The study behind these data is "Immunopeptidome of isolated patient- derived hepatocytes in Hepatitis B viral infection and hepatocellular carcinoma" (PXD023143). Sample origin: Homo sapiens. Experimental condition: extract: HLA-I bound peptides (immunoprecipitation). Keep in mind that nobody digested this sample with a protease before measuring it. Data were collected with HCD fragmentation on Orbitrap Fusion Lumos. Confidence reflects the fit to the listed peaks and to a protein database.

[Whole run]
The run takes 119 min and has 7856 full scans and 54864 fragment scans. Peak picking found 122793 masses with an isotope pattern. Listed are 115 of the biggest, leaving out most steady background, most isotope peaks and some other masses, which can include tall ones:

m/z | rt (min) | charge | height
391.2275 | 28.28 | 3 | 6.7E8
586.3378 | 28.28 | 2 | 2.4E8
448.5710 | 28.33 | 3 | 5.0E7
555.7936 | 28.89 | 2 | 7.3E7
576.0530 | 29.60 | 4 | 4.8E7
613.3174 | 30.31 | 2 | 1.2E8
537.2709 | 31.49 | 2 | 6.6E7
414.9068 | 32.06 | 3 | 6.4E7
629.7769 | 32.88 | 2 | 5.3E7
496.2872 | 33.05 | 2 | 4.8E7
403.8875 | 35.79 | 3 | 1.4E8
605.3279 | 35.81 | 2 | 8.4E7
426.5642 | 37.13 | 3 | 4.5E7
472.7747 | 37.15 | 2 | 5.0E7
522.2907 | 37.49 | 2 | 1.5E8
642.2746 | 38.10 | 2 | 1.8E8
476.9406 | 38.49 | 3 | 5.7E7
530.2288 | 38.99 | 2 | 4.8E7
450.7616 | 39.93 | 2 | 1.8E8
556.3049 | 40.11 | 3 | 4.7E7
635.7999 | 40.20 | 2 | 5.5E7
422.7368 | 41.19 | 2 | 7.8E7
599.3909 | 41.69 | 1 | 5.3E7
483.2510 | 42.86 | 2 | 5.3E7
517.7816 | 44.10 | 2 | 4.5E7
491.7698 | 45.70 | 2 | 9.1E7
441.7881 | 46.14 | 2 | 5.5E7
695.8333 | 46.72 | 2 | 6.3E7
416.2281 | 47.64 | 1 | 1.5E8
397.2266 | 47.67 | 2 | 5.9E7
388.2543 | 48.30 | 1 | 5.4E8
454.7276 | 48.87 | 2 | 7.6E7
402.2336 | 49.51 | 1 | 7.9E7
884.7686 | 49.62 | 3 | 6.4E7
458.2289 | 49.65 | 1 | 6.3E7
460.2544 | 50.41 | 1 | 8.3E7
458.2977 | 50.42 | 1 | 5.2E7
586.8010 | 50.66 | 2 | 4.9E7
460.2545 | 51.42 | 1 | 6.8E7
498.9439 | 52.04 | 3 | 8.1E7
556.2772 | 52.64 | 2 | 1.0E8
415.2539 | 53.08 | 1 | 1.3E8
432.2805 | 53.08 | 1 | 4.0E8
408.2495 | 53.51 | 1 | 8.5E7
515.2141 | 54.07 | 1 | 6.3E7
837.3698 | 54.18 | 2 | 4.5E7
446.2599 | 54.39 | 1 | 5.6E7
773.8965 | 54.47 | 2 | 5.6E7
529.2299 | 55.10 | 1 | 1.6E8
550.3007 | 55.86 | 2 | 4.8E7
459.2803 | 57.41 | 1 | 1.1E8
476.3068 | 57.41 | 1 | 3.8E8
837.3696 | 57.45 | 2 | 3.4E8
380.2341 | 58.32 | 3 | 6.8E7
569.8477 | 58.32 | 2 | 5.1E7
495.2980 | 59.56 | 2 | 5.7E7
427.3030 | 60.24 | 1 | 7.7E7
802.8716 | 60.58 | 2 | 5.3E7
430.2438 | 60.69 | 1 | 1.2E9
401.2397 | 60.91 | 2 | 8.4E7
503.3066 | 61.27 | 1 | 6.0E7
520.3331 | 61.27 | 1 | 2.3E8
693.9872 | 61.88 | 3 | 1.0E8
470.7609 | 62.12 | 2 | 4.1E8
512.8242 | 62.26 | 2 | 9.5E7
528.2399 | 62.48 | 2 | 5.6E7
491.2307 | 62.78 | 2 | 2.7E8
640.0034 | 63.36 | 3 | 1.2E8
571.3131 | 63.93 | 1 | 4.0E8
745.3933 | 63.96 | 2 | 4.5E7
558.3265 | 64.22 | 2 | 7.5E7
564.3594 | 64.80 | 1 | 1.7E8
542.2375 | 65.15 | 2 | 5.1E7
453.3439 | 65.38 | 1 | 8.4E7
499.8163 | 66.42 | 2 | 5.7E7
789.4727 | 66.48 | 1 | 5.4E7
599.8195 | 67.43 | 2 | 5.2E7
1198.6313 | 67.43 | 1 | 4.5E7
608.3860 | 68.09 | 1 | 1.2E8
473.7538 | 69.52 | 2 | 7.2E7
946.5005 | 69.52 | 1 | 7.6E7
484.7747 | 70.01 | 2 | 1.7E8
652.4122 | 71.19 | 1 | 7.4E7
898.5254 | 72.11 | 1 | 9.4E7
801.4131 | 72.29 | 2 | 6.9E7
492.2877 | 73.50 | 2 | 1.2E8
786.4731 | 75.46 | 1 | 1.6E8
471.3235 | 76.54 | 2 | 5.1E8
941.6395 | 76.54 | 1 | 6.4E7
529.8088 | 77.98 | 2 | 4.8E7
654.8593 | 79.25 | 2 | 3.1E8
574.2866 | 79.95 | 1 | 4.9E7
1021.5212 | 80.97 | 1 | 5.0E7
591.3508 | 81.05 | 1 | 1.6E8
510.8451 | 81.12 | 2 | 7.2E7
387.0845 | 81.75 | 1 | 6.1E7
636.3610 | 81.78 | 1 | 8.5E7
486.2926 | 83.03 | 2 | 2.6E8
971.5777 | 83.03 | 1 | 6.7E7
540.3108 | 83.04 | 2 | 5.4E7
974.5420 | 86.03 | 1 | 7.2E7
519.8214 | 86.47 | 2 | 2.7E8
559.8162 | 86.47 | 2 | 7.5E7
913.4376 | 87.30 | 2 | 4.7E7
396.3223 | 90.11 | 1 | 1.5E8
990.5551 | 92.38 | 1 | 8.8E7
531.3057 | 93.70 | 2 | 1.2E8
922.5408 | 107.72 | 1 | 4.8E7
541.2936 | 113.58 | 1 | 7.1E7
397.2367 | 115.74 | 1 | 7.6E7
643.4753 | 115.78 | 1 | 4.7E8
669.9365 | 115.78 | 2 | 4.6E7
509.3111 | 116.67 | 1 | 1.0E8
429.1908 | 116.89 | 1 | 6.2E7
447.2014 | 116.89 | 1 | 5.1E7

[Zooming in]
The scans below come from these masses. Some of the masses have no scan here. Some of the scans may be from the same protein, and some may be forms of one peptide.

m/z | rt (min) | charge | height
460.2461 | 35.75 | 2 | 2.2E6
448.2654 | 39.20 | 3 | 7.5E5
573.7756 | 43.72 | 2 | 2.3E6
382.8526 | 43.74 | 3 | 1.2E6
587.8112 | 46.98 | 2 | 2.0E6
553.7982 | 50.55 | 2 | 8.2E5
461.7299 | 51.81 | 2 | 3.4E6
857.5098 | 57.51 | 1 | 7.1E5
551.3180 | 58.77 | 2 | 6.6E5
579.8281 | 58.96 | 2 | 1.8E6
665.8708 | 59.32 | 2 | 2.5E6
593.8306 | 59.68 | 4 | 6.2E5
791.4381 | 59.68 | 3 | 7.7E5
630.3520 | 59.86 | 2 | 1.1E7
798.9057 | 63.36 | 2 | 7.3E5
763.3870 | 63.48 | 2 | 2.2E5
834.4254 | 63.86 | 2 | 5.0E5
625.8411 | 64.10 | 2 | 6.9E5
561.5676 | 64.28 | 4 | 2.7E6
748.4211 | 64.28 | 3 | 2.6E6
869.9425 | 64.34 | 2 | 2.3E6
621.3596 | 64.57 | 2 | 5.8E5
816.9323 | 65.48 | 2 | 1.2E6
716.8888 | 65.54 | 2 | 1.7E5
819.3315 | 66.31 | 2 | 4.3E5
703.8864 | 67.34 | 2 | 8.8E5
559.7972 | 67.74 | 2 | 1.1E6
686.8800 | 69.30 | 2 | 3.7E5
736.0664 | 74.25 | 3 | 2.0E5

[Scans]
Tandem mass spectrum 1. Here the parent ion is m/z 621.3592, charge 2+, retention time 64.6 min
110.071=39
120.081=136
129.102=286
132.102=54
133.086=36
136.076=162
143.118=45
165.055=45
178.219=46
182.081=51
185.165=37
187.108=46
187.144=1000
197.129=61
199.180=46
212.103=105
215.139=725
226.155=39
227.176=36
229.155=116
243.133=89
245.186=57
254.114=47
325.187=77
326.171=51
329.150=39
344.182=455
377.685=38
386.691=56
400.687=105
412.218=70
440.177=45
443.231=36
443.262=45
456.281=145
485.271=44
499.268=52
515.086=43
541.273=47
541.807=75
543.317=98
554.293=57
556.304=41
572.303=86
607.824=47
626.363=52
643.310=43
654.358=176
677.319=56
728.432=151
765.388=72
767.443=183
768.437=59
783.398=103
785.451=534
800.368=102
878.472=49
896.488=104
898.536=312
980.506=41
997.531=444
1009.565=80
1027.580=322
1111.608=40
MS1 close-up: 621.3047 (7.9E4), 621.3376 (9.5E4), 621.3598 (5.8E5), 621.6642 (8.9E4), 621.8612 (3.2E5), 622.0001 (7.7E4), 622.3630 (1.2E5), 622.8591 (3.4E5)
Fragment assignments:
| m/z | ion |
|---|---|
| 132.102 | y1 +I |
| 245.186 | y2 +I |
| 456.281 | y4 +PN |
| 543.317 | y5 +S |
| 728.432 | y7 +GK |
| 785.451 | y8 +G |
| 898.536 | y9 +L |
| 1027.580 | y10 +E |
| 215.139 | b2 +TL |
| 344.182 | b3 +E |
| 997.531 | b10 |
| 499.268 | b10++ |
| 227.176 | y2-H2O |
| 767.443 | y8-H2O |
| 1009.565 | y10-H2O |
| 197.129 | b2-H2O |
| 326.171 | b3-H2O |
| 980.506 | b10-NH3 |
| 187.144 | a2 |
| 212.103 | int. PN |
| 243.133 | int. LE |
| 325.187 | int. PNI |
| 412.218 | int. SPNI |
Hits:
1) TLELGGKSPNII - firm, 99%
From: Aldehyde dehydrogenase, mitochondrial (ALDH2, P05091) (or a close relative)

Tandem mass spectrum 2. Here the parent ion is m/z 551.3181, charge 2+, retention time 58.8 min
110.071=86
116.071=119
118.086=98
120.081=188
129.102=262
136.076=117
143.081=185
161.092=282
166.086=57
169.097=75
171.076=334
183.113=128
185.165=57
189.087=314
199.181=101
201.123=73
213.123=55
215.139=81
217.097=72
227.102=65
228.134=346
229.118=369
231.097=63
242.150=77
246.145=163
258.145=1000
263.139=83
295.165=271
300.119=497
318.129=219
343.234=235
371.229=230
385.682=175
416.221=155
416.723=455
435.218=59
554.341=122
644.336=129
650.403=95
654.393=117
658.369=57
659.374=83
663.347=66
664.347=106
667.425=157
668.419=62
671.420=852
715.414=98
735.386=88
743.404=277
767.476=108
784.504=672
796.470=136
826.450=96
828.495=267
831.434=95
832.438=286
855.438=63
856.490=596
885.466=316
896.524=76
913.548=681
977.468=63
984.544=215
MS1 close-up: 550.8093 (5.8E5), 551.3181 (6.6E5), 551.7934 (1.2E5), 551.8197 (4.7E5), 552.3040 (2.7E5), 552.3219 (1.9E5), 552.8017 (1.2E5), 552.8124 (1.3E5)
Fragment assignments:
| m/z | ion |
|---|---|
| 118.086 | y1 +V |
| 246.145 | y2 +Q |
| 671.420 | y6 |
| 784.504 | y7 +I |
| 913.548 | y8 +E |
| 189.087 | b2 +ST |
| 318.129 | b3 +E |
| 644.336 | b6 +IGR |
| 743.404 | b7 +V |
| 856.490 | b8 +I |
| 984.544 | b9 +Q |
| 228.134 | y2-H2O |
| 229.118 | y2-NH3 |
| 654.393 | y6-NH3 |
| 767.476 | y7-NH3 |
| 896.524 | y8-NH3 |
| 171.076 | b2-H2O |
| 300.119 | b3-H2O |
| 161.092 | a2 |
| 715.414 | a7 |
| 828.495 | a8 |
| 231.097 | int. TE |
| 242.150 | int. IQ |
Hits:
1) STEIGRVIQV - firm, 99%
From: Aldehyde dehydrogenase, mitochondrial (ALDH2, P05091)

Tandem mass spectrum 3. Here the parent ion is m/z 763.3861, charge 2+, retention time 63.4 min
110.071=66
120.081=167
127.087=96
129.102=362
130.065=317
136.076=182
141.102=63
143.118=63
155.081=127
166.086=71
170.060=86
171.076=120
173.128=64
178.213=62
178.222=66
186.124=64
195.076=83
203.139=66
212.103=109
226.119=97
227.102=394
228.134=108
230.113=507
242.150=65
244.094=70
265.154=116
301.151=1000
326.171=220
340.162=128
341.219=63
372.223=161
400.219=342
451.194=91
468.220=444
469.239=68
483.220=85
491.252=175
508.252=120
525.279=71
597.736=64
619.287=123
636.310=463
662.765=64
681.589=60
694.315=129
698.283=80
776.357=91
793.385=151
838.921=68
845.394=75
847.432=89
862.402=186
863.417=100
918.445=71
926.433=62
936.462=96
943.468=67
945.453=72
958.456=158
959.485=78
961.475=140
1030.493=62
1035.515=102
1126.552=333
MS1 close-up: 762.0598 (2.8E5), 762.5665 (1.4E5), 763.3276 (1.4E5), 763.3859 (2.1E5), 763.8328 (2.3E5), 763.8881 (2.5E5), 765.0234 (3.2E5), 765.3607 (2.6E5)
Fragment assignments:
| m/z | ion |
|---|---|
| 166.086 | y1 +F |
| 265.154 | y2 +V |
| 491.252 | y4 +PE |
| 958.456 | y8 |
| 1126.552 | y10 +PA |
| 230.113 | b2 +TQ |
| 301.151 | b3 +A |
| 400.219 | b4 +V |
| 1035.515 | b10 |
| 212.103 | b2-H2O |
| 372.223 | a4 |
| 326.171 | int. PEV |
| 340.162 | int. PNQ |
| 468.220 | int. PNQQ |
| 483.220 | int. QQPE |
| 508.252 | int. PAPNQ |
| 636.310 | int. PAPNQQ |
| 694.315 | int. PNQQPE |
| 120.081 | imm. F |
Hits:
1) TQAVPAPNQQPEVF - firm, 99%
From: Aldehyde dehydrogenase, mitochondrial (ALDH2, P05091)

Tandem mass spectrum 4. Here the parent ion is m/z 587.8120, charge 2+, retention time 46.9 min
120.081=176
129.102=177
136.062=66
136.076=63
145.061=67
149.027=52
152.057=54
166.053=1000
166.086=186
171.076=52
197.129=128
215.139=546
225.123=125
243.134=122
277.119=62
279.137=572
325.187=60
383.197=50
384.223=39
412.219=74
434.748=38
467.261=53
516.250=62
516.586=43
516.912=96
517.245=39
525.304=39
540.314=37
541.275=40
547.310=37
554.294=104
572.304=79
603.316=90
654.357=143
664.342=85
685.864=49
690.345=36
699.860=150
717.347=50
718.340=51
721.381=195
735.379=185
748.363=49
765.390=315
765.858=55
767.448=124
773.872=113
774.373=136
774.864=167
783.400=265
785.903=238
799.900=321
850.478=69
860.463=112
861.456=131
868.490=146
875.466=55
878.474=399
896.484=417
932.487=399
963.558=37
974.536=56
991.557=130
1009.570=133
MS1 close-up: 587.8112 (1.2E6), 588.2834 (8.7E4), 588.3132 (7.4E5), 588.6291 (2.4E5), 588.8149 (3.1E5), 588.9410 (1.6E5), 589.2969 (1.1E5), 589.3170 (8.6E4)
Fragment assignments:
| m/z | ion |
|---|---|
| 166.053 | y1 +M[+15.9949] |
| 279.137 | y2 +I |
| 603.316 | y5 +PNI |
| 690.345 | y6 +S |
| 875.466 | y8 +GK |
| 932.487 | y9 +G |
| 243.134 | b2 +EL |
| 572.304 | b6 |
| 783.400 | b8 +PN |
| 896.484 | b9 +I |
| 1009.570 | b10 +I |
| 225.123 | b2-H2O |
| 467.261 | b5-H2O |
| 554.294 | b6-H2O |
| 765.390 | b8-H2O |
| 383.197 | b8-H2O++ |
| 878.474 | b9-H2O |
| 991.557 | b10-H2O |
| 215.139 | a2 |
| 868.490 | a9 |
| 325.187 | int. PNI |
| 412.219 | int. SPNI |
Hits:
1) ELGGKSPNIIM[+15.9949] - firm, 99%
From: Aldehyde dehydrogenase, mitochondrial (ALDH2, P05091)

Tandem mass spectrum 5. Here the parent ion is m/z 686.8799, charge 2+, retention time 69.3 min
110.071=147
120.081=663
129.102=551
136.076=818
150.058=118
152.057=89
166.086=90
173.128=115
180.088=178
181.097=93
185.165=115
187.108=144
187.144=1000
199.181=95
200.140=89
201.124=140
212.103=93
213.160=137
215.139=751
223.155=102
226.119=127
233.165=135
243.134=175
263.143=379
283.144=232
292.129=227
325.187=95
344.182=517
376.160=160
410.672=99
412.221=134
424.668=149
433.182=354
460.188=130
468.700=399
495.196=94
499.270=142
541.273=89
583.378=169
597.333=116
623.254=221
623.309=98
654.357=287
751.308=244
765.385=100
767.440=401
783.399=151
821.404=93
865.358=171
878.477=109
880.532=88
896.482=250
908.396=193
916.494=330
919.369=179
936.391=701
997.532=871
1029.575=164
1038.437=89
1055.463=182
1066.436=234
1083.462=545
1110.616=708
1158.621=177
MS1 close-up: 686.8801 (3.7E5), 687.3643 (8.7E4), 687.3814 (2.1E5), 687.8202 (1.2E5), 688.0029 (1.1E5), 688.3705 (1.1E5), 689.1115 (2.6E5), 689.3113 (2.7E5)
Relative to scan 1, this peptide measures about 131.04 Da heavier. The peaks in common include that scan's b2, b3, b10 and b10++. Moved by the same mass: scan 1's y1 to 263.143 (y2 here), y8 to 916.494 (y9 here), y9 to 1029.575 (y10 here), y10 to 1158.621 (y11 here).
Fragment assignments:
| m/z | ion |
|---|---|
| 150.058 | y1 +M |
| 263.143 | y2 +I |
| 916.494 | y9 |
| 1029.575 | y10 +L |
| 1158.621 | y11 +E |
| 215.139 | b2 +TL |
| 344.182 | b3 +E |
| 997.532 | b10 |
| 499.270 | b10++ |
| 1110.616 | b11 +I |
| 187.144 | a2 |
| 325.187 | int. PNI |
| 412.221 | int. SPNI |
Hits:
1) TLELGGKSPNIIM - firm, 99%
From: Aldehyde dehydrogenase, mitochondrial (ALDH2, P05091)

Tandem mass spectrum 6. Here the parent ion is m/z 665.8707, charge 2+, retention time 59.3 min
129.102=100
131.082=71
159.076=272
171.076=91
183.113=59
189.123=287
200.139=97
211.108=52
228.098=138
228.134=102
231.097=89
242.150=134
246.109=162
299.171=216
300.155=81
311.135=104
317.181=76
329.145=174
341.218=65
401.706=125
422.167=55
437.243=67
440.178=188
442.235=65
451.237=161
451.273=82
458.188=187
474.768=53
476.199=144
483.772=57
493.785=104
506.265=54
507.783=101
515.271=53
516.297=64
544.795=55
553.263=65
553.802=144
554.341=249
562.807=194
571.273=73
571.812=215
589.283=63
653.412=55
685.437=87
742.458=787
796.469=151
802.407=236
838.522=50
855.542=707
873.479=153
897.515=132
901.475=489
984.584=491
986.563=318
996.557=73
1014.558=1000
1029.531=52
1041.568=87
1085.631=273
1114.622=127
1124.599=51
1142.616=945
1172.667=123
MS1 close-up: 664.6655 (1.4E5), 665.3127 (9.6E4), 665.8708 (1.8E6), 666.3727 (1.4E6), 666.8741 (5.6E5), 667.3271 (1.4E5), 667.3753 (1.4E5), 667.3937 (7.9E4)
Fragment assignments:
| m/z | ion |
|---|---|
| 189.123 | y2 +VA |
| 317.181 | y3 +Q |
| 685.437 | y6 +RVI |
| 742.458 | y7 +G |
| 855.542 | y8 +I |
| 984.584 | y9 +E |
| 1085.631 | y10 +T |
| 1172.667 | y11 +S |
| 159.076 | b2 +TG |
| 246.109 | b3 +S |
| 476.199 | b5 +TE |
| 589.283 | b6 +I |
| 802.407 | b8 +GR |
| 401.706 | b8++ |
| 901.475 | b9 +V |
| 451.237 | b9++ |
| 1014.558 | b10 +I |
| 507.783 | b10++ |
| 1142.616 | b11 +Q |
| 571.812 | b11++ |
| 299.171 | y3-H2O |
| 300.155 | y3-NH3 |
| 838.522 | y8-NH3 |
| 228.098 | b3-H2O |
| 329.145 | b4-H2O |
| 458.188 | b5-H2O |
| 571.273 | b6-H2O |
| 442.235 | b9-H2O++ |
| 996.557 | b10-H2O |
| 1124.599 | b11-H2O |
| 562.807 | b11-H2O++ |
| 131.082 | a2 |
| 873.479 | a9 |
| 986.563 | a10 |
| 1114.622 | a11 |
| 200.139 | int. QV-CO |
| 228.134 | int. QV |
| 231.097 | int. TE |
| 242.150 | int. IQ |
| 341.218 | int. VIQ |
Hits:
1) TGSTEIGRVIQVA - firm, 99%
From: Aldehyde dehydrogenase, mitochondrial (ALDH2, P05091)

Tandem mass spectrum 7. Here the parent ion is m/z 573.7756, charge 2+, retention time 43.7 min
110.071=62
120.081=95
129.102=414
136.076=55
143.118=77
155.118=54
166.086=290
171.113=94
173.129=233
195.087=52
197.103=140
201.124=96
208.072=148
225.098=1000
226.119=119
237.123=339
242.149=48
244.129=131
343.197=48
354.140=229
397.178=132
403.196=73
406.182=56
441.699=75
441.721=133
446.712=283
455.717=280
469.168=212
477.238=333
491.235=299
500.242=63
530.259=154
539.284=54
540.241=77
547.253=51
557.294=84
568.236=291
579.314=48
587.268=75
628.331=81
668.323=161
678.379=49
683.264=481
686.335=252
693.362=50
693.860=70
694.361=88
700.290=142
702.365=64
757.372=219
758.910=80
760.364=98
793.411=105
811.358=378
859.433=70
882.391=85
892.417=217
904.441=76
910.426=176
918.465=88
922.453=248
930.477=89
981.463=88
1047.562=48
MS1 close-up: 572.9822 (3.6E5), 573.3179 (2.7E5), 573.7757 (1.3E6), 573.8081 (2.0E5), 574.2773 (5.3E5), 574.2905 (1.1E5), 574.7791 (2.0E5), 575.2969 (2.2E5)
Fragment assignments:
| m/z | ion |
|---|---|
| 166.086 | y1 +F |
| 237.123 | y2 +A |
| 579.314 | y5 +DKV |
| 678.379 | y6 +V |
| 793.411 | y7 +D |
| 922.453 | y8 +E |
| 530.259 | y9++ +H |
| 225.098 | b2 +SH |
| 354.140 | b3 +E |
| 469.168 | b4 +D |
| 568.236 | b5 +V |
| 683.264 | b6 +D |
| 811.358 | b7 +K |
| 406.182 | b7++ |
| 910.426 | b8 +V |
| 455.717 | b8++ |
| 981.463 | b9 +A |
| 491.235 | b9++ |
| 904.441 | y8-H2O |
| 397.178 | b7-H2O++ |
| 892.417 | b8-H2O |
| 446.712 | b8-H2O++ |
| 197.103 | a2 |
| 540.241 | a5 |
| 143.118 | int. VA-CO |
| 171.113 | int. VA |
| 244.129 | int. DK |
| 343.197 | int. VDK |
| 110.071 | imm. H |
| 120.081 | imm. F |
Hits:
1) SHEDVDKVAF - firm, 99%
From: Aldehyde dehydrogenase, mitochondrial (ALDH2, P05091)

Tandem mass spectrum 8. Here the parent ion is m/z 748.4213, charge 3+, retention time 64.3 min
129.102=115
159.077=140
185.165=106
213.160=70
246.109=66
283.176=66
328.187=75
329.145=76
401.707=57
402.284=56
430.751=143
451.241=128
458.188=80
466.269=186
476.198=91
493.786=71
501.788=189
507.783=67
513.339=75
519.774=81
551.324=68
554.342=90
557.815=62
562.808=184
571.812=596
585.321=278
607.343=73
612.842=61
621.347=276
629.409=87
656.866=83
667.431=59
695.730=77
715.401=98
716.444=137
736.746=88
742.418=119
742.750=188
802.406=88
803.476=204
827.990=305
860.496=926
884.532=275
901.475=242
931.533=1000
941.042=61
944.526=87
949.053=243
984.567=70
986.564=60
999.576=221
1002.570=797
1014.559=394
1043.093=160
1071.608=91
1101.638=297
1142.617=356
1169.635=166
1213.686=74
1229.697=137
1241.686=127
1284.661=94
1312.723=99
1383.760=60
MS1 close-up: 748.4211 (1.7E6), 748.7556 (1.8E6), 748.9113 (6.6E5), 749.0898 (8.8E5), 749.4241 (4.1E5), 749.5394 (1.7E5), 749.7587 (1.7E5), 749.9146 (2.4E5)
Compared with scan 6, the neutral mass is about 912.52 Da heavier. Recurring here: scan 6's b8, b8++, b9, b9++, b10, b10++, b11 and b11++. Moved by the same mass: that scan's y2 to 1101.638 (y11 here), y3 to 1229.697 (y12 here).
Fragment assignments:
| m/z | ion |
|---|---|
| 402.284 | y3 +KRV |
| 629.409 | y5 +NL |
| 716.444 | y6 +S |
| 803.476 | y7 +S |
| 860.496 | y8 +G |
| 430.751 | y8++ |
| 931.533 | y9 +A |
| 466.269 | y9++ |
| 1002.570 | y10 +A |
| 501.788 | y10++ |
| 1101.638 | y11 +V |
| 551.324 | y11++ |
| 1229.697 | y12 +Q |
| 827.990 | y16++ |
| 884.532 | y17++ +I |
| 949.053 | y18++ +E |
| 999.576 | y19++ +T |
| 1043.093 | y20++ +S |
| 695.730 | y20+++ |
| 1071.608 | y21++ +G |
| 159.077 | b2 +TG |
| 246.109 | b3 +S |
| 476.198 | b5 +TE |
| 802.406 | b8 +IGR |
| 401.707 | b8++ |
| 901.475 | b9 +V |
| 451.241 | b9++ |
| 1014.559 | b10 +I |
| 507.783 | b10++ |
| 1142.617 | b11 +Q |
| 571.812 | b11++ |
| 1241.686 | b12 +V |
| 621.347 | b12++ |
| 1312.723 | b13 +A |
| 656.866 | b13++ |
| 1383.760 | b14 +A |
| 984.567 | y10-H2O |
| 329.145 | b4-H2O |
| 458.188 | b5-H2O |
| 562.808 | b11-H2O++ |
| 986.564 | a10 |
| 1213.686 | a12 |
| 742.418 | parent-H2O+++ |
| 742.750 | parent-NH3+++ |
| 185.165 | int. VI-CO |
| 213.160 | int. VI |
Hits:
1) TGSTEIGRVIQVAAGSSNLKRV - firm, 99%
From: Aldehyde dehydrogenase, mitochondrial (ALDH2, P05091)

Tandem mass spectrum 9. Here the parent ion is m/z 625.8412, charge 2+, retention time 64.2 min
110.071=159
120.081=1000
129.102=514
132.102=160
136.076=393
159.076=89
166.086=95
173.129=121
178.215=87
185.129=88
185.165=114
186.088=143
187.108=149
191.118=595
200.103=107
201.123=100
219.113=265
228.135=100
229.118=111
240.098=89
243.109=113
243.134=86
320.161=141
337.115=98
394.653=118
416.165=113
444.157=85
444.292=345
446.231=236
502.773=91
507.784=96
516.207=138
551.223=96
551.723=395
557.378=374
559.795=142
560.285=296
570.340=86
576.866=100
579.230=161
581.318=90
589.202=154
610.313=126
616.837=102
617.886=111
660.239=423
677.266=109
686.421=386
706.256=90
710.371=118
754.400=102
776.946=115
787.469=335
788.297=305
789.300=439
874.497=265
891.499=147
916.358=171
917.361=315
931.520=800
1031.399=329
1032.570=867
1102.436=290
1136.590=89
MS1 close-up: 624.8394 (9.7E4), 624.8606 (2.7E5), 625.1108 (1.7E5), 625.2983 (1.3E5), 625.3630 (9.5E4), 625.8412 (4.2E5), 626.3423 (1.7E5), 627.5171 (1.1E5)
Fragment assignments:
| m/z | ion |
|---|---|
| 132.102 | y1 +I |
| 444.292 | y4 +GRV |
| 557.378 | y5 +I |
| 686.421 | y6 +E |
| 787.469 | y7 +T |
| 874.497 | y8 +S |
| 931.520 | y9 +G |
| 1032.570 | y10 +T |
| 219.113 | b2 +AF |
| 320.161 | b3 +T |
| 507.784 | y10-H2O++ |
| 581.318 | y11-H2O++ |
| 191.118 | a2 |
| 616.837 | parent-H2O++ |
| 159.076 | int. TG |
| 243.134 | int. EI |
| 120.081 | imm. F |
Hits:
1) AFTGSTEIGRVI - firm, 99%
From: Aldehyde dehydrogenase, mitochondrial (ALDH2, P05091)

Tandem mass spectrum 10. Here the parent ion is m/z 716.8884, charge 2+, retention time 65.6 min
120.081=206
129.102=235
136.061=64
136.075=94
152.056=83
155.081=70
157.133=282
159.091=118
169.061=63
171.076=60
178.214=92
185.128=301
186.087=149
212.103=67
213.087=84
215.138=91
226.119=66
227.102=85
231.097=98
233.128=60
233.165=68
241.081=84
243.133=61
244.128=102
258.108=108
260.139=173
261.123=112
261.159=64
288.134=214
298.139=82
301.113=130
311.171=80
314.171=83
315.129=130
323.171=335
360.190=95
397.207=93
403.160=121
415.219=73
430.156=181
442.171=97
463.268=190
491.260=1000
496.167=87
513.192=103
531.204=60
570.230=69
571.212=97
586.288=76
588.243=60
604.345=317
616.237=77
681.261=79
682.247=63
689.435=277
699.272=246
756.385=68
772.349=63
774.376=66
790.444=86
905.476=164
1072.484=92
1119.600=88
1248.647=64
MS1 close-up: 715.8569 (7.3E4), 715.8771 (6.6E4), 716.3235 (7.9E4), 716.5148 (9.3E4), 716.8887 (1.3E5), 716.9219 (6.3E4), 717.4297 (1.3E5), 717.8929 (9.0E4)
Fragment assignments:
| m/z | ion |
|---|---|
| 790.444 | y7 |
| 905.476 | y8 +D |
| 1119.600 | y10 +TL |
| 1248.647 | y11 +E |
| 185.128 | b2 +AL |
| 314.171 | b3 +E |
| 415.219 | b4 +T |
| 397.207 | b4-H2O |
| 157.133 | a2 |
| 136.075 | imm. Y |
Hits:
1) ALETLDNGKPYVI - good, 90%
From: Aldehyde dehydrogenase, mitochondrial (ALDH2, P05091)

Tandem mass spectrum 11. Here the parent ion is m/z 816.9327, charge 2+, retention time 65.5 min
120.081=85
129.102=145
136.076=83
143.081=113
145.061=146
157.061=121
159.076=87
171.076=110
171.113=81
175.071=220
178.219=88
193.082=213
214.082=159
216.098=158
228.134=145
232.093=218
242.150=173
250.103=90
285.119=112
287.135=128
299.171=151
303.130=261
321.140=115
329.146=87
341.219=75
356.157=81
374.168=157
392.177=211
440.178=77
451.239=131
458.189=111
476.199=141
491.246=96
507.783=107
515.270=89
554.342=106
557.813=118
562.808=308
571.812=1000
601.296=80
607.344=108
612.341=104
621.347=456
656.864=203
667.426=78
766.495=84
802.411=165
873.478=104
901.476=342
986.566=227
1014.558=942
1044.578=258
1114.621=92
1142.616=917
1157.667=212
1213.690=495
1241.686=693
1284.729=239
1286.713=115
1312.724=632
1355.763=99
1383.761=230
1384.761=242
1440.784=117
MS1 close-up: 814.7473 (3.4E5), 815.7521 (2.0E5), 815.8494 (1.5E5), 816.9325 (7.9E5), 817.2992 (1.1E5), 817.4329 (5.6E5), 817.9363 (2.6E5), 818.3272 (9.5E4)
Against scan 6, the neutral mass is about 302.12 Da heavier. Shared peaks include that scan's b5, b8, b9, b9++, b10, b10++, b11 and b11++. Shifted by that mass: scan 6's y2 to 491.246 (y6 here), y7 to 1044.578 (y11 here), y8 to 1157.667 (y12 here), y9 to 1286.713 (y13 here).
Fragment assignments:
| m/z | ion |
|---|---|
| 193.082 | y2 +SS |
| 250.103 | y3 +G |
| 321.140 | y4 +A |
| 392.177 | y5 +A |
| 491.246 | y6 +V |
| 1044.578 | y11 |
| 1157.667 | y12 +I |
| 1286.713 | y13 +E |
| 159.076 | b2 +TG |
| 476.199 | b5 +STE |
| 802.411 | b8 +IGR |
| 901.476 | b9 +V |
| 451.239 | b9++ |
| 1014.558 | b10 +I |
| 507.783 | b10++ |
| 1142.616 | b11 +Q |
| 571.812 | b11++ |
| 1241.686 | b12 +V |
| 621.347 | b12++ |
| 1312.724 | b13 +A |
| 656.864 | b13++ |
| 1383.761 | b14 +A |
| 1440.784 | b15 +G |
| 175.071 | y2-H2O |
| 232.093 | y3-H2O |
| 303.130 | y4-H2O |
| 374.168 | y5-H2O |
| 601.296 | y7-H2O |
| 329.146 | b4-H2O |
| 458.189 | b5-H2O |
| 562.808 | b11-H2O++ |
| 612.341 | b12-H2O++ |
| 873.478 | a9 |
| 986.566 | a10 |
| 1114.621 | a11 |
| 1213.690 | a12 |
| 1284.729 | a13 |
| 1355.763 | a14 |
| 143.081 | int. AA |
| 145.061 | int. GS |
| 171.113 | int. IG |
| 216.098 | int. AGS |
| 228.134 | int. QV |
| 242.150 | int. IQ |
| 287.135 | int. AAGS |
| 299.171 | int. QVA |
| 341.219 | int. VIQ |
| 1384.761 | b14 13C |
Hits:
1) TGSTEIGRVIQVAAGSS - firm, 99%
From: Aldehyde dehydrogenase, mitochondrial (ALDH2, P05091)

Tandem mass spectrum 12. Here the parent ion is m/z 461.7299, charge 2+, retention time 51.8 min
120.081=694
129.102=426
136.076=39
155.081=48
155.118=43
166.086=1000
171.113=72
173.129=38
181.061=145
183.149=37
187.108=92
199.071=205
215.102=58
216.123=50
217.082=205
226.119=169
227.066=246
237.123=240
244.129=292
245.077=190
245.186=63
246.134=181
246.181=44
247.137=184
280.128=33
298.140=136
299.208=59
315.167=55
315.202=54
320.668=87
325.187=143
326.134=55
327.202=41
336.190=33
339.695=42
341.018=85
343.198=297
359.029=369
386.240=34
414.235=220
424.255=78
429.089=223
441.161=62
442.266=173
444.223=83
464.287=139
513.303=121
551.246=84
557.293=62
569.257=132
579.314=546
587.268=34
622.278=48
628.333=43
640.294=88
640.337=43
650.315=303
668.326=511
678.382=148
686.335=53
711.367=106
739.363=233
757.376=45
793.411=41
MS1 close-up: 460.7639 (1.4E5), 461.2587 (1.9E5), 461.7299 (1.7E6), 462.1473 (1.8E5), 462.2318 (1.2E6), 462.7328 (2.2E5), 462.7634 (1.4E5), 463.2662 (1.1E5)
Against scan 7, the neutral mass is about 224.09 Da lighter. The peaks in common include that scan's y1, y2, y5, y6 and y7. Moved by the same mass: scan 7's b4 to 245.077 (b2 here), b7 to 587.268 (b5 here), b8 to 686.335 (b6 here), b9 to 757.376 (b7 here).
Fragment assignments:
| m/z | ion |
|---|---|
| 166.086 | y1 +F |
| 237.123 | y2 +A |
| 336.190 | y3 +V |
| 464.287 | y4 +K |
| 579.314 | y5 +D |
| 678.382 | y6 +V |
| 339.695 | y6++ |
| 793.411 | y7 +D |
| 245.077 | b2 +ED |
| 587.268 | b5 +VDK |
| 686.335 | b6 +V |
| 757.376 | b7 +A |
| 227.066 | b2-H2O |
| 326.134 | b3-H2O |
| 441.161 | b4-H2O |
| 569.257 | b5-H2O |
| 668.326 | b6-H2O |
| 739.363 | b7-H2O |
| 217.082 | a2 |
| 171.113 | int. VA |
| 187.108 | int. DV-CO |
| 215.102 | int. DV |
| 244.129 | int. DK |
| 299.208 | int. KVA |
| 343.198 | int. VDK |
| 414.235 | int. DKVA |
| 442.266 | int. VDKV |
| 120.081 | imm. F |
Hits:
1) EDVDKVAF - firm, 99%
From: Aldehyde dehydrogenase, mitochondrial (ALDH2, P05091)

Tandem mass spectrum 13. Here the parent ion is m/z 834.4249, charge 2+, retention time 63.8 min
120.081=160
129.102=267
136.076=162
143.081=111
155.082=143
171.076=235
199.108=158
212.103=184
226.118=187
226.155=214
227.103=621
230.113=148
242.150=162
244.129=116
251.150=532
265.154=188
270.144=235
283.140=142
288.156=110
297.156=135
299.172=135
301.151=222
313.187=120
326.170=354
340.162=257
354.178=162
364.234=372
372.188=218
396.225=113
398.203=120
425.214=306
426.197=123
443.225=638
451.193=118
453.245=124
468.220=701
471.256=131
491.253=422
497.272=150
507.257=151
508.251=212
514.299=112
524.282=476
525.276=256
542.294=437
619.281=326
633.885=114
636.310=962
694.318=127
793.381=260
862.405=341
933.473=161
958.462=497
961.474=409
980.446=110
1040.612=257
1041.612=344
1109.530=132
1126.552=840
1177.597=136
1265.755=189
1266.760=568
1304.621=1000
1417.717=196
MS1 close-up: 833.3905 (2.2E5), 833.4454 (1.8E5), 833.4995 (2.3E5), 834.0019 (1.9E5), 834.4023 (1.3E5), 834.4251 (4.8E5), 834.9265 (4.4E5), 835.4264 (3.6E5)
Against scan 3, this peptide measures about 142.08 Da heavier. The peaks in common include scan 3's y2, y4, y8 and y10. Shifted by that mass: that scan's b2 to 372.188 (b4 here), b3 to 443.225 (b5 here), b4 to 542.294 (b6 here), b10 to 1177.597 (b12 here).
Fragment assignments:
| m/z | ion |
|---|---|
| 265.154 | y2 +VF |
| 491.253 | y4 +PE |
| 958.462 | y8 |
| 1126.552 | y10 +PA |
| 143.081 | b2 +AA |
| 244.129 | b3 +T |
| 372.188 | b4 +Q |
| 443.225 | b5 +A |
| 542.294 | b6 +V |
| 1177.597 | b12 |
| 1109.530 | y10-NH3 |
| 226.118 | b3-H2O |
| 354.178 | b4-H2O |
| 425.214 | b5-H2O |
| 426.197 | b5-NH3 |
| 524.282 | b6-H2O |
| 514.299 | a6 |
| 283.140 | int. APN |
| 299.172 | int. QAV |
| 301.151 | int. ATQ |
| 326.170 | int. PEV |
| 340.162 | int. PNQ |
| 396.225 | int. QAVP |
| 468.220 | int. PNQQ |
| 508.251 | int. PAPNQ |
| 636.310 | int. PAPNQQ |
| 694.318 | int. PNQQPE |
| 120.081 | imm. F |
Hits:
1) AATQAVPAPNQQPEVF - firm, 99%
From: Aldehyde dehydrogenase, mitochondrial (ALDH2, P05091)

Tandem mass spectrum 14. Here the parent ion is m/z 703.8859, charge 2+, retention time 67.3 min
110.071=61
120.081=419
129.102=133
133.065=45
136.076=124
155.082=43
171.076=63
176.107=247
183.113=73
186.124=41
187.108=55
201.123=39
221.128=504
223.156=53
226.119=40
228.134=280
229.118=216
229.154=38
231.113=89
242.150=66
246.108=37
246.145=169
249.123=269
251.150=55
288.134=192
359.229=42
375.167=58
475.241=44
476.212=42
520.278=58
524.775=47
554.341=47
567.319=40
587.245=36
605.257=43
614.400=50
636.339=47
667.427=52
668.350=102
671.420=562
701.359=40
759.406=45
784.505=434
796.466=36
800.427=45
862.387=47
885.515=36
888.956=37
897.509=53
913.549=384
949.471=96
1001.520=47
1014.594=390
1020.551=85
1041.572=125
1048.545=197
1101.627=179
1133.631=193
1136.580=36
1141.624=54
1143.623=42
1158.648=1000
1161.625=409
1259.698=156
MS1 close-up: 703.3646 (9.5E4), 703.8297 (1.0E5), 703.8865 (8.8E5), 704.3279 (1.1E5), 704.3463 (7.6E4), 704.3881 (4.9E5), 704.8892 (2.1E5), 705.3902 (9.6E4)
Against scan 2, the neutral mass is about 305.14 Da heavier. Recurring here: that scan's y2, y6, y7 and y8. Moved by the same mass: that scan's b6 to 949.471 (b9 here), b7 to 1048.545 (b10 here), b8 to 1161.625 (b11 here).
Fragment assignments:
| m/z | ion |
|---|---|
| 246.145 | y2 +QV |
| 359.229 | y3 +I |
| 614.400 | y5 +RV |
| 671.420 | y6 +G |
| 784.505 | y7 +I |
| 913.549 | y8 +E |
| 1014.594 | y9 +T |
| 1101.627 | y10 +S |
| 1158.648 | y11 +G |
| 1259.698 | y12 +T |
| 249.123 | b2 +FT |
| 949.471 | b9 |
| 475.241 | b9++ |
| 1048.545 | b10 +V |
| 524.775 | b10++ |
| 1161.625 | b11 +I |
| 228.134 | y2-H2O |
| 229.118 | y2-NH3 |
| 1141.624 | y11-NH3 |
| 231.113 | b2-H2O |
| 288.134 | b3-H2O |
| 375.167 | b4-H2O |
| 476.212 | b5-H2O |
| 605.257 | b6-H2O |
| 1143.623 | b11-H2O |
| 636.339 | b12-H2O++ |
| 221.128 | a2 |
| 1020.551 | a10 |
| 1133.631 | a11 |
| 242.150 | int. IQ |
| 246.108 | int. TGS |
| 120.081 | imm. F |
Hits:
1) FTGSTEIGRVIQV - firm, 99%
From: Aldehyde dehydrogenase, mitochondrial (ALDH2, P05091)

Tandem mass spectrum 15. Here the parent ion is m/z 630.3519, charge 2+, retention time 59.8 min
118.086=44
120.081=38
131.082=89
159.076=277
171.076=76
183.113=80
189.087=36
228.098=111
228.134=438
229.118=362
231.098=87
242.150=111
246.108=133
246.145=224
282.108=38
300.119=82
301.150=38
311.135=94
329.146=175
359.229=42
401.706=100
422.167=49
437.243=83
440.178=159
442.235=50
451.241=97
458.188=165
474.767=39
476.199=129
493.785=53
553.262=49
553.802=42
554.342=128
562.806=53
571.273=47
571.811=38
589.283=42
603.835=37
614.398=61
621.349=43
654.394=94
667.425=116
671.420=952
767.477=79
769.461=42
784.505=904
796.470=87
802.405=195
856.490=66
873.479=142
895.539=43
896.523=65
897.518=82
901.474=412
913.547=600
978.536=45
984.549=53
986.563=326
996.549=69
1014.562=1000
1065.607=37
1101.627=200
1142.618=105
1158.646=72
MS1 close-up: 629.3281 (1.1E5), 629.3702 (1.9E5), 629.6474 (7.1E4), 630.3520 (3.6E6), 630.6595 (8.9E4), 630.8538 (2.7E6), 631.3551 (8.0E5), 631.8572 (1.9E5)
Relative to scan 6, this peptide measures about 71.04 Da lighter. Shared peaks include that scan's b6, b8, b8++, b9, b9++, b10, b11 and b11++. Moved by the same mass: that scan's y2 to 118.086 (y1 here), y3 to 246.145 (y2 here), y6 to 614.398 (y5 here), y7 to 671.420 (y6 here), y8 to 784.505 (y7 here).
Fragment assignments:
| m/z | ion |
|---|---|
| 118.086 | y1 +V |
| 246.145 | y2 +Q |
| 359.229 | y3 +I |
| 614.398 | y5 +RV |
| 671.420 | y6 +G |
| 784.505 | y7 +I |
| 913.547 | y8 +E |
| 1101.627 | y10 +ST |
| 1158.646 | y11 +G |
| 159.076 | b2 +TG |
| 246.108 | b3 +S |
| 476.199 | b5 +TE |
| 589.283 | b6 +I |
| 802.405 | b8 +GR |
| 401.706 | b8++ |
| 901.474 | b9 +V |
| 451.241 | b9++ |
| 1014.562 | b10 +I |
| 1142.618 | b11 +Q |
| 571.811 | b11++ |
| 228.134 | y2-H2O |
| 229.118 | y2-NH3 |
| 654.394 | y6-NH3 |
| 767.477 | y7-NH3 |
| 895.539 | y8-H2O |
| 896.523 | y8-NH3 |
| 228.098 | b3-H2O |
| 329.146 | b4-H2O |
| 458.188 | b5-H2O |
| 571.273 | b6-H2O |
| 442.235 | b9-H2O++ |
| 996.549 | b10-H2O |
| 562.806 | b11-H2O++ |
| 131.082 | a2 |
| 873.479 | a9 |
| 986.563 | a10 |
| 621.349 | parent-H2O++ |
| 171.076 | int. ST-H2O |
| 189.087 | int. ST |
| 231.098 | int. TE |
| 242.150 | int. IQ |
Hits:
1) TGSTEIGRVIQV - firm, 99%
From: Aldehyde dehydrogenase, mitochondrial (ALDH2, P05091)

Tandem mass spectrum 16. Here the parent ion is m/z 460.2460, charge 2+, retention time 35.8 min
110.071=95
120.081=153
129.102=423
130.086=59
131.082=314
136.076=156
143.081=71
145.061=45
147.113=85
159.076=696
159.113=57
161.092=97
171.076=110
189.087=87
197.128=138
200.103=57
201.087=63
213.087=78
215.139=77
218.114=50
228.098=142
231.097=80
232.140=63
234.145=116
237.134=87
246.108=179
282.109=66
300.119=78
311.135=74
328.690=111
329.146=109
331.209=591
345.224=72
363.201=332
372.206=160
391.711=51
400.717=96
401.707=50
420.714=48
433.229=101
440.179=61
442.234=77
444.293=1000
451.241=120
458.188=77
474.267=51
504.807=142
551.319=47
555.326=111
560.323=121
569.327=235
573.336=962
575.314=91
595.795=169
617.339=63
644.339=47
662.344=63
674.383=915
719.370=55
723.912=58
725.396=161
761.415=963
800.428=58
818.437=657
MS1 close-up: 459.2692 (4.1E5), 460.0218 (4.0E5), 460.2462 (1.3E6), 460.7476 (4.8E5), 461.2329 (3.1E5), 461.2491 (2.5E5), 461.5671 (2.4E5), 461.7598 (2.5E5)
Against scan 15, the neutral mass is about 340.21 Da lighter. Recurring here: scan 15's b2, b3 and b8++. Shifted by that mass: that scan's y6 to 331.209 (y3 here), y7 to 444.293 (y4 here), y8 to 573.336 (y5 here), y10 to 761.415 (y7 here), y11 to 818.437 (y8 here).
Fragment assignments:
| m/z | ion |
|---|---|
| 331.209 | y3 +GRV |
| 444.293 | y4 +I |
| 573.336 | y5 +E |
| 674.383 | y6 +T |
| 761.415 | y7 +S |
| 818.437 | y8 +G |
| 159.076 | b2 +TG |
| 246.108 | b3 +S |
| 401.707 | b8++ |
| 555.326 | y5-H2O |
| 328.690 | y6-H2O++ |
| 372.206 | y7-H2O++ |
| 800.428 | y8-H2O |
| 400.717 | y8-H2O++ |
| 228.098 | b3-H2O |
| 329.146 | b4-H2O |
| 458.188 | b5-H2O |
| 131.082 | a2 |
| 218.114 | a3 |
| 451.241 | parent-H2O++ |
| 145.061 | int. GS |
| 161.092 | int. ST-CO |
| 171.076 | int. ST-H2O |
| 189.087 | int. ST |
| 213.087 | int. TE-H2O |
| 231.097 | int. TE |
Hits:
1) TGSTEIGRV - firm, 99%
From: Aldehyde dehydrogenase, mitochondrial (ALDH2, P05091)

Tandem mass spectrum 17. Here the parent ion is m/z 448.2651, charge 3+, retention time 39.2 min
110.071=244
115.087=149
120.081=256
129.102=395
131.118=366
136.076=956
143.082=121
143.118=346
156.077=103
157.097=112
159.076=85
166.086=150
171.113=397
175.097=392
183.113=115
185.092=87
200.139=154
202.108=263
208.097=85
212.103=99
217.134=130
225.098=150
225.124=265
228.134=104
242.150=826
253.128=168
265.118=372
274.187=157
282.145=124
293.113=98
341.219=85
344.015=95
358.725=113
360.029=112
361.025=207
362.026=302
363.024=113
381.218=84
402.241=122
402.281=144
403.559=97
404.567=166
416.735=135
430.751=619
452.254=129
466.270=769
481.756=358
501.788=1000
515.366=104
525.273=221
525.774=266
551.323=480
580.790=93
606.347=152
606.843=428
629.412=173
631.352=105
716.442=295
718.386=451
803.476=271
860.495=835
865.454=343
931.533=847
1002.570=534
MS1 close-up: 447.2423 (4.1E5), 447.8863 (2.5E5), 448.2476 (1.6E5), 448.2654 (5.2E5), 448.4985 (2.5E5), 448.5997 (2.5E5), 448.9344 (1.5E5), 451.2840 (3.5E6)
Against scan 8, this peptide measures about 900.47 Da lighter. Recurring here: that scan's y7, y8, y8++, y9, y9++, y10, y10++ and y11++. Shifted by that mass: that scan's b11 to 242.150 (b2 here), b12 to 341.219 (b3 here).
Fragment assignments:
| m/z | ion |
|---|---|
| 274.187 | y2 +RV |
| 402.281 | y3 +K |
| 515.366 | y4 +L |
| 629.412 | y5 +N |
| 716.442 | y6 +S |
| 358.725 | y6++ |
| 803.476 | y7 +S |
| 402.241 | y7++ |
| 860.495 | y8 +G |
| 430.751 | y8++ |
| 931.533 | y9 +A |
| 466.270 | y9++ |
| 1002.570 | y10 +A |
| 501.788 | y10++ |
| 551.323 | y11++ +V |
| 242.150 | b2 +IQ |
| 341.219 | b3 +V |
| 606.347 | y12-H2O++ |
| 606.843 | y12-NH3++ |
| 225.124 | b2-NH3 |
| 115.087 | int. AA-CO |
| 143.082 | int. AA |
| 143.118 | int. VA-CO |
| 171.113 | int. VA |
| 200.139 | int. QV-CO |
| 228.134 | int. QV |
Hits:
1) IQVAAGSSNLKRV - firm, 99%
From: Aldehyde dehydrogenase, mitochondrial (ALDH2, P05091)

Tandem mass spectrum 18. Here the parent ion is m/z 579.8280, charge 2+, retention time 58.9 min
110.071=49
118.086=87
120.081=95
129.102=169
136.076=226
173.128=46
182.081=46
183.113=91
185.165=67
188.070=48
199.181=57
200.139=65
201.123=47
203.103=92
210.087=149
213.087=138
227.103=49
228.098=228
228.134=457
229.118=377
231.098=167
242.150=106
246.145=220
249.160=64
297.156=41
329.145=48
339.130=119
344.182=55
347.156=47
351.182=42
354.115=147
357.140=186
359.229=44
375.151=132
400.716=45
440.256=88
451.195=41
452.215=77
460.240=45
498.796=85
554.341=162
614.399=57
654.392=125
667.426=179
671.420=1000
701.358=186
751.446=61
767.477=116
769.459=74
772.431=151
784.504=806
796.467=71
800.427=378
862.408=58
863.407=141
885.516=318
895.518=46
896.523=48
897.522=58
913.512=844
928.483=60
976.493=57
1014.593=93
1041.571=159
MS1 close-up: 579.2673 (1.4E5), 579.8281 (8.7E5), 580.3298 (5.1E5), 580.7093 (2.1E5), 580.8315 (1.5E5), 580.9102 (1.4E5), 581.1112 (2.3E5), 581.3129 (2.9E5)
Compared with scan 2, the neutral mass is about 57.02 Da heavier. The peaks in common include that scan's y1, y2, y6 and y7. Moved by the same mass: that scan's b3 to 375.151 (b4 here), b6 to 701.358 (b7 here), b7 to 800.427 (b8 here), b8 to 913.512 (b9 here), b9 to 1041.571 (b10 here).
Fragment assignments:
| m/z | ion |
|---|---|
| 118.086 | y1 +V |
| 246.145 | y2 +Q |
| 359.229 | y3 +I |
| 614.399 | y5 +RV |
| 671.420 | y6 +G |
| 784.504 | y7 +I |
| 1014.593 | y9 +TE |
| 375.151 | b4 |
| 701.358 | b7 +IGR |
| 351.182 | b7++ |
| 800.427 | b8 +V |
| 400.716 | b8++ |
| 913.512 | b9 +I |
| 1041.571 | b10 +Q |
| 228.134 | y2-H2O |
| 229.118 | y2-NH3 |
| 654.392 | y6-NH3 |
| 767.477 | y7-NH3 |
| 896.523 | y8-NH3 |
| 498.796 | y9-H2O++ |
| 228.098 | b3-H2O |
| 357.140 | b4-H2O |
| 347.156 | a4 |
| 772.431 | a8 |
| 885.516 | a9 |
| 203.103 | int. TE-CO |
| 213.087 | int. TE-H2O |
| 231.098 | int. TE |
| 242.150 | int. IQ |
| 344.182 | int. TEI |
Hits:
1) GSTEIGRVIQV - firm, 99%
From: Aldehyde dehydrogenase, mitochondrial (ALDH2, P05091)

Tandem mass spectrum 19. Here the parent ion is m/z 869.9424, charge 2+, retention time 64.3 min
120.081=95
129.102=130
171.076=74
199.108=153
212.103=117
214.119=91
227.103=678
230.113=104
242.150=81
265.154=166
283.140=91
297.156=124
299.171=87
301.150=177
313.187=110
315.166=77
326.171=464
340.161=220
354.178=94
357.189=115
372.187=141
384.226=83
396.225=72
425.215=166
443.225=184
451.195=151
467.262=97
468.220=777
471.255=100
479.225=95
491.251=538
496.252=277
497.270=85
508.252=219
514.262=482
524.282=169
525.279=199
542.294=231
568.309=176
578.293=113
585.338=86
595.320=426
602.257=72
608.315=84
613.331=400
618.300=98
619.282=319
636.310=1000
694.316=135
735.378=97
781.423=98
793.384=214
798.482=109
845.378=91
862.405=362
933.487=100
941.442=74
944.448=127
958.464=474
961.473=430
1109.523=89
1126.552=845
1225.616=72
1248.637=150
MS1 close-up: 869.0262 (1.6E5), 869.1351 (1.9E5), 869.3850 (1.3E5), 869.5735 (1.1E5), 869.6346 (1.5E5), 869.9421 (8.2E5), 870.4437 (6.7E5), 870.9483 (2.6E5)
Relative to scan 13, this peptide measures about 71.04 Da heavier. Recurring here: that scan's y2, y4, y8 and y10. Shifted by that mass: that scan's b2 to 214.119 (b3 here), b3 to 315.166 (b4 here), b4 to 443.225 (b5 here), b5 to 514.262 (b6 here), b6 to 613.331 (b7 here).
Fragment assignments:
| m/z | ion |
|---|---|
| 265.154 | y2 +VF |
| 491.251 | y4 +PE |
| 958.464 | y8 |
| 1126.552 | y10 +PA |
| 1225.616 | y11 +V |
| 214.119 | b3 +AAA |
| 315.166 | b4 +T |
| 443.225 | b5 +Q |
| 514.262 | b6 +A |
| 613.331 | b7 +V |
| 781.423 | b9 +PA |
| 1248.637 | b13 |
| 941.442 | y8-NH3 |
| 1109.523 | y10-NH3 |
| 297.156 | b4-H2O |
| 425.215 | b5-H2O |
| 496.252 | b6-H2O |
| 595.320 | b7-H2O |
| 585.338 | a7 |
| 283.140 | int. APN |
| 299.171 | int. QAV |
| 301.150 | int. ATQ |
| 326.171 | int. PEV |
| 340.161 | int. PNQ |
| 354.178 | int. QQP |
| 372.187 | int. AATQ |
| 396.225 | int. QAVP |
| 468.220 | int. PNQQ |
| 508.252 | int. PAPNQ |
| 636.310 | int. PAPNQQ |
| 694.316 | int. PNQQPE |
| 120.081 | imm. F |
Hits:
1) AAATQAVPAPNQQPEVF - firm, 99%
From: Aldehyde dehydrogenase, mitochondrial (ALDH2, P05091)

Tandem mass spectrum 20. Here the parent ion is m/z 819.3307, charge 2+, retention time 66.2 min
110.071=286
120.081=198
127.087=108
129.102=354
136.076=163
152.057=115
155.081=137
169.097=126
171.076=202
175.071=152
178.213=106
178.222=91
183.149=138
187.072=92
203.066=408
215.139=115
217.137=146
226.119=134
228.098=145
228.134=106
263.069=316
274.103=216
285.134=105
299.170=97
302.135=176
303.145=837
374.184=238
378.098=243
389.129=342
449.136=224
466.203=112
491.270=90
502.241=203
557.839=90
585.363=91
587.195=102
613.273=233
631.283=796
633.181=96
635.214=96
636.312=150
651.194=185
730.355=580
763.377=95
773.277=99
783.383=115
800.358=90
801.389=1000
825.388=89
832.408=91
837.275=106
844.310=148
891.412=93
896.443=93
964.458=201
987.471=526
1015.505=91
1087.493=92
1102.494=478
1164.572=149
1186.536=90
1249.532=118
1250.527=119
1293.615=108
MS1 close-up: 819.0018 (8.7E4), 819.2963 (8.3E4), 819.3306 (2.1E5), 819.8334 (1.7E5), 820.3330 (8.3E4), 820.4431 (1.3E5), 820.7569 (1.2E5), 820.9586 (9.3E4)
Fragment assignments:
| m/z | ion |
|---|---|
| 303.145 | y2 +HF |
| 374.184 | y3 +A |
| 502.241 | y4 +Q |
| 631.283 | y5 +E |
| 730.355 | y6 +V |
| 801.389 | y7 +A |
| 987.471 | y8 +W |
| 1102.494 | y9 +D |
| 1249.532 | y10 +M[+15.9949] |
| 203.066 | b2 +SD |
| 274.103 | b3 +A |
| 389.129 | b4 +D |
| 651.194 | b6 +M[+15.9949]D |
| 837.275 | b7 +W |
| 285.134 | y2-H2O |
| 613.273 | y5-H2O |
| 783.383 | y7-H2O |
| 587.195 | b6-CH4SO |
| 633.181 | b6-H2O |
| 773.277 | b7-CH4SO |
| 844.310 | b8-CH4SO |
| 175.071 | a2 |
| 187.072 | int. DA |
| 263.069 | int. DM[+15.9949] |
| 378.098 | int. DM[+15.9949]D |
| 449.136 | int. DADM[+15.9949] |
| 466.203 | int. EQAH |
| 110.071 | imm. H |
| 120.081 | imm. F |
| 1250.527 | y10 13C |
Hits:
1) SDADM[+15.9949]DWAVEQAHF - firm, 99%
From: Aldehyde dehydrogenase, mitochondrial (ALDH2, P05091)

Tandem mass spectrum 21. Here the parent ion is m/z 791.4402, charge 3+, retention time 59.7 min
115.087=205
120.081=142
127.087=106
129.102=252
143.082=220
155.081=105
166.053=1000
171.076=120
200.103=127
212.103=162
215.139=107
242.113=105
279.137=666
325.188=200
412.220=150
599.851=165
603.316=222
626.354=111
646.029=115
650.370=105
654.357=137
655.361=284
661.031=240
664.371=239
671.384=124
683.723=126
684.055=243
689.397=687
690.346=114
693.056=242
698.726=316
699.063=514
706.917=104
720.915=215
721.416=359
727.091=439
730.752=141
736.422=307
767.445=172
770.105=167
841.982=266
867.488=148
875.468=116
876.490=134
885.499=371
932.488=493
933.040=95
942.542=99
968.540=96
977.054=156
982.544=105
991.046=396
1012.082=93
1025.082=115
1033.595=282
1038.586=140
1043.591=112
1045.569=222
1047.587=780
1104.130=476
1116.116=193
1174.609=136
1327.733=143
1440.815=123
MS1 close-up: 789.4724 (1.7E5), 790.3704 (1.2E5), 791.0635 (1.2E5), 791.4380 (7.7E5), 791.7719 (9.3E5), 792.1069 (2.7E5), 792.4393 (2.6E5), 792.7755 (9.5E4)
Compared with scan 4, the neutral mass is about 1197.69 Da heavier. Recurring here: that scan's y1, y2, y5, y6, y8 and y9. Shifted by that mass: that scan's b2 to 1440.815 (b14 here).
Fragment assignments:
| m/z | ion |
|---|---|
| 166.053 | y1 +M[+15.9949] |
| 279.137 | y2 +I |
| 603.316 | y5 +PNI |
| 690.346 | y6 +S |
| 875.468 | y8 +GK |
| 932.488 | y9 +G |
| 1045.569 | y10 +L |
| 1174.609 | y11 +E |
| 1043.591 | y19++ |
| 143.082 | b2 +AA |
| 200.103 | b3 +G |
| 885.499 | b9 |
| 599.851 | b12++ +VTL |
| 1327.733 | b13 +E |
| 664.371 | b13++ |
| 1440.815 | b14 +L |
| 720.915 | b14++ |
| 841.982 | b17++ +GGK |
| 991.046 | b20++ +SPN |
| 1047.587 | b21++ +I |
| 1104.130 | b22++ +I |
| 215.139 | y2-CH4SO |
| 626.354 | y6-CH4SO |
| 867.488 | b9-H2O |
| 655.361 | b13-H2O++ |
| 876.490 | b18-H2O++ |
| 1038.586 | b21-H2O++ |
| 115.087 | a2 |
| 770.105 | parent-CH4SO+++ |
| 212.103 | int. PN |
| 325.188 | int. PNI |
| 412.220 | int. SPNI |
| 721.416 | b14++ 13C |
Hits:
1) AAGSSNLKRVTLELGGKSPNIIM[+15.9949] - firm, 99%
From: Aldehyde dehydrogenase, mitochondrial (ALDH2, P05091)

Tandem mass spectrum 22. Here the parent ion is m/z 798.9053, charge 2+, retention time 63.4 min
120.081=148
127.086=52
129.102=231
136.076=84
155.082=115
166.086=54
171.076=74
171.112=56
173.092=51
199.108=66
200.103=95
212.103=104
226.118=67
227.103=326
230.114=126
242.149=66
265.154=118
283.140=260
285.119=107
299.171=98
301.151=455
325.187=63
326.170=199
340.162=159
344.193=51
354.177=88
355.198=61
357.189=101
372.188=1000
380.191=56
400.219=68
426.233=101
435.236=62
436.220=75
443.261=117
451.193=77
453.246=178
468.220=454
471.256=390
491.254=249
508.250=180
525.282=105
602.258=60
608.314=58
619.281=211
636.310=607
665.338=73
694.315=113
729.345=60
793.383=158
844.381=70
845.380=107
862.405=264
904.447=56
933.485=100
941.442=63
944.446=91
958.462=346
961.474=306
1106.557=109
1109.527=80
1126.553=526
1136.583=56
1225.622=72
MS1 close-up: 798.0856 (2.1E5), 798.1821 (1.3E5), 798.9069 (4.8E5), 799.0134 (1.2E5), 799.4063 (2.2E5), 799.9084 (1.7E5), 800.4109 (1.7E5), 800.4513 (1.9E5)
Compared with scan 3, the neutral mass is about 71.04 Da heavier. Shared peaks include that scan's y1, y2, y4, y8 and y10. Moved by the same mass: that scan's b2 to 301.151 (b3 here), b3 to 372.188 (b4 here), b4 to 471.256 (b5 here), b10 to 1106.557 (b11 here).
Fragment assignments:
| m/z | ion |
|---|---|
| 166.086 | y1 +F |
| 265.154 | y2 +V |
| 491.254 | y4 +PE |
| 958.462 | y8 |
| 1126.553 | y10 +PA |
| 1225.622 | y11 +V |
| 173.092 | b2 +AT |
| 301.151 | b3 +Q |
| 372.188 | b4 +A |
| 471.256 | b5 +V |
| 1106.557 | b11 |
| 844.381 | y7-NH3 |
| 941.442 | y8-NH3 |
| 1109.527 | y10-NH3 |
| 155.082 | b2-H2O |
| 283.140 | b3-H2O |
| 354.177 | b4-H2O |
| 453.246 | b5-H2O |
| 961.474 | b10-NH3 |
| 344.193 | a4 |
| 443.261 | a5 |
| 171.112 | int. AV |
| 199.108 | int. PE-CO |
| 200.103 | int. QA |
| 212.103 | int. PN |
| 226.118 | int. QP |
| 227.103 | int. PE |
| 230.114 | int. TQ |
| 299.171 | int. QAV |
| 326.170 | int. PEV |
| 340.162 | int. PNQ |
| 380.191 | int. PAPN |
| 400.219 | int. TQAV |
| 468.220 | int. PNQQ |
| 508.250 | int. PAPNQ |
| 636.310 | int. PAPNQQ |
| 694.315 | int. PNQQPE |
| 120.081 | imm. F |
Hits:
1) ATQAVPAPNQQPEVF - firm, 99%
From: Aldehyde dehydrogenase, mitochondrial (ALDH2, P05091)

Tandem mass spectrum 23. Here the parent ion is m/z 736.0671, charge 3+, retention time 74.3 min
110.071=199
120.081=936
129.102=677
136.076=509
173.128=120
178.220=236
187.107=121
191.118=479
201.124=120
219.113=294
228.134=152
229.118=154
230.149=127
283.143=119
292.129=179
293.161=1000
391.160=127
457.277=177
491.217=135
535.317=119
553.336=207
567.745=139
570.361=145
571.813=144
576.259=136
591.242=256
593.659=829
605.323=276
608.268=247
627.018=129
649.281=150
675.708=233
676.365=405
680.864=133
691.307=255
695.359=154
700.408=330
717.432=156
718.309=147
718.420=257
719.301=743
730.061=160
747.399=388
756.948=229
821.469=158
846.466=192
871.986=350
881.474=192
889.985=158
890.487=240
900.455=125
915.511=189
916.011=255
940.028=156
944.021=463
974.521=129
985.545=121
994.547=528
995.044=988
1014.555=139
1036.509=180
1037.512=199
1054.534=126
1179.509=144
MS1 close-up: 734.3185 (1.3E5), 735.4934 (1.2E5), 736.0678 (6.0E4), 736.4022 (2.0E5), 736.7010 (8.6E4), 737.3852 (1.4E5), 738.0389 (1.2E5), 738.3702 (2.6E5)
Fragment assignments:
| m/z | ion |
|---|---|
| 605.323 | y6 |
| 676.365 | y7 +A |
| 747.399 | y8 +A |
| 846.466 | y9 +V |
| 974.521 | y10 +Q |
| 700.408 | y14++ |
| 756.948 | y15++ +I |
| 821.469 | y16++ +E |
| 871.986 | y17++ +T |
| 915.511 | y18++ +S |
| 944.021 | y19++ +G |
| 994.547 | y20++ +T |
| 219.113 | b2 +AF |
| 680.864 | b13++ |
| 129.102 | y1-H2O |
| 985.545 | y20-H2O++ |
| 191.118 | a2 |
| 730.061 | parent-H2O+++ |
| 120.081 | imm. F |
| 916.011 | y18++ 13C |
| 995.044 | y20++ 13C |
Hits:
1) AFTGSTEIGRVIQVAAGSSNLK - firm, 99%
From: Aldehyde dehydrogenase, mitochondrial (ALDH2, P05091)

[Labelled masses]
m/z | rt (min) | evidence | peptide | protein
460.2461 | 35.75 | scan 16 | TGSTEIGRV | ALDH2
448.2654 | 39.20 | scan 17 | IQVAAGSSNLKRV | ALDH2
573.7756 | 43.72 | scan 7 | SHEDVDKVAF | ALDH2
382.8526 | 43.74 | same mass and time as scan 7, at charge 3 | SHEDVDKVAF | ALDH2
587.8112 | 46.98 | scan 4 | ELGGKSPNIIM[+15.9949] | ALDH2
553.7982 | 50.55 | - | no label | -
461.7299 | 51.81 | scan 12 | EDVDKVAF | ALDH2
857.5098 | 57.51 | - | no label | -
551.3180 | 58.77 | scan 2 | STEIGRVIQV | ALDH2
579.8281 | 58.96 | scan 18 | GSTEIGRVIQV | ALDH2
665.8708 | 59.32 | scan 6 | TGSTEIGRVIQVA | ALDH2
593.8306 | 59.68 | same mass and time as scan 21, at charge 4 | AAGSSNLKRVTLELGGKSPNIIM[+15.9949] | ALDH2
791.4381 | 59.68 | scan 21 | AAGSSNLKRVTLELGGKSPNIIM[+15.9949] | ALDH2
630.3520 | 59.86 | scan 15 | TGSTEIGRVIQV | ALDH2
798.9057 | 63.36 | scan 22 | ATQAVPAPNQQPEVF | ALDH2
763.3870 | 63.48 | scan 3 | TQAVPAPNQQPEVF | ALDH2
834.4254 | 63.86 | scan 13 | AATQAVPAPNQQPEVF | ALDH2
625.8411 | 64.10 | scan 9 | AFTGSTEIGRVI | ALDH2
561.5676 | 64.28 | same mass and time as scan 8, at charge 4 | TGSTEIGRVIQVAAGSSNLKRV | ALDH2
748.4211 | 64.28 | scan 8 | TGSTEIGRVIQVAAGSSNLKRV | ALDH2
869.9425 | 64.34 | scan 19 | AAATQAVPAPNQQPEVF | ALDH2
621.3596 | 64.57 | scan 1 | TLELGGKSPNII | ALDH2 (or a close relative)
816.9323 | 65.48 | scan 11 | TGSTEIGRVIQVAAGSS | ALDH2
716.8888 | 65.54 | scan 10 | ALETLDNGKPYVI | ALDH2
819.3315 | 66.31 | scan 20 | SDADM[+15.9949]DWAVEQAHF | ALDH2
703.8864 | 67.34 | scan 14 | FTGSTEIGRVIQV | ALDH2
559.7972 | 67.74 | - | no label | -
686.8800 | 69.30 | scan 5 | TLELGGKSPNIIM | ALDH2
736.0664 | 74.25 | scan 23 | AFTGSTEIGRVIQVAAGSSNLK | ALDH2

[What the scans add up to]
- Scans 1, 2, 3, 4, 5, 6, 7, 8, 9, 10, 11, 12, 13, 14, 15, 16, 17, 18, 19, 20, 21, 22 and 23: 23 peptides of Aldehyde dehydrogenase, mitochondrial (ALDH2, P05091). These scans cover residues 19-35, 121-133 and 251-309 of its 517 residues. 1 of the peptides could also come from a close relative.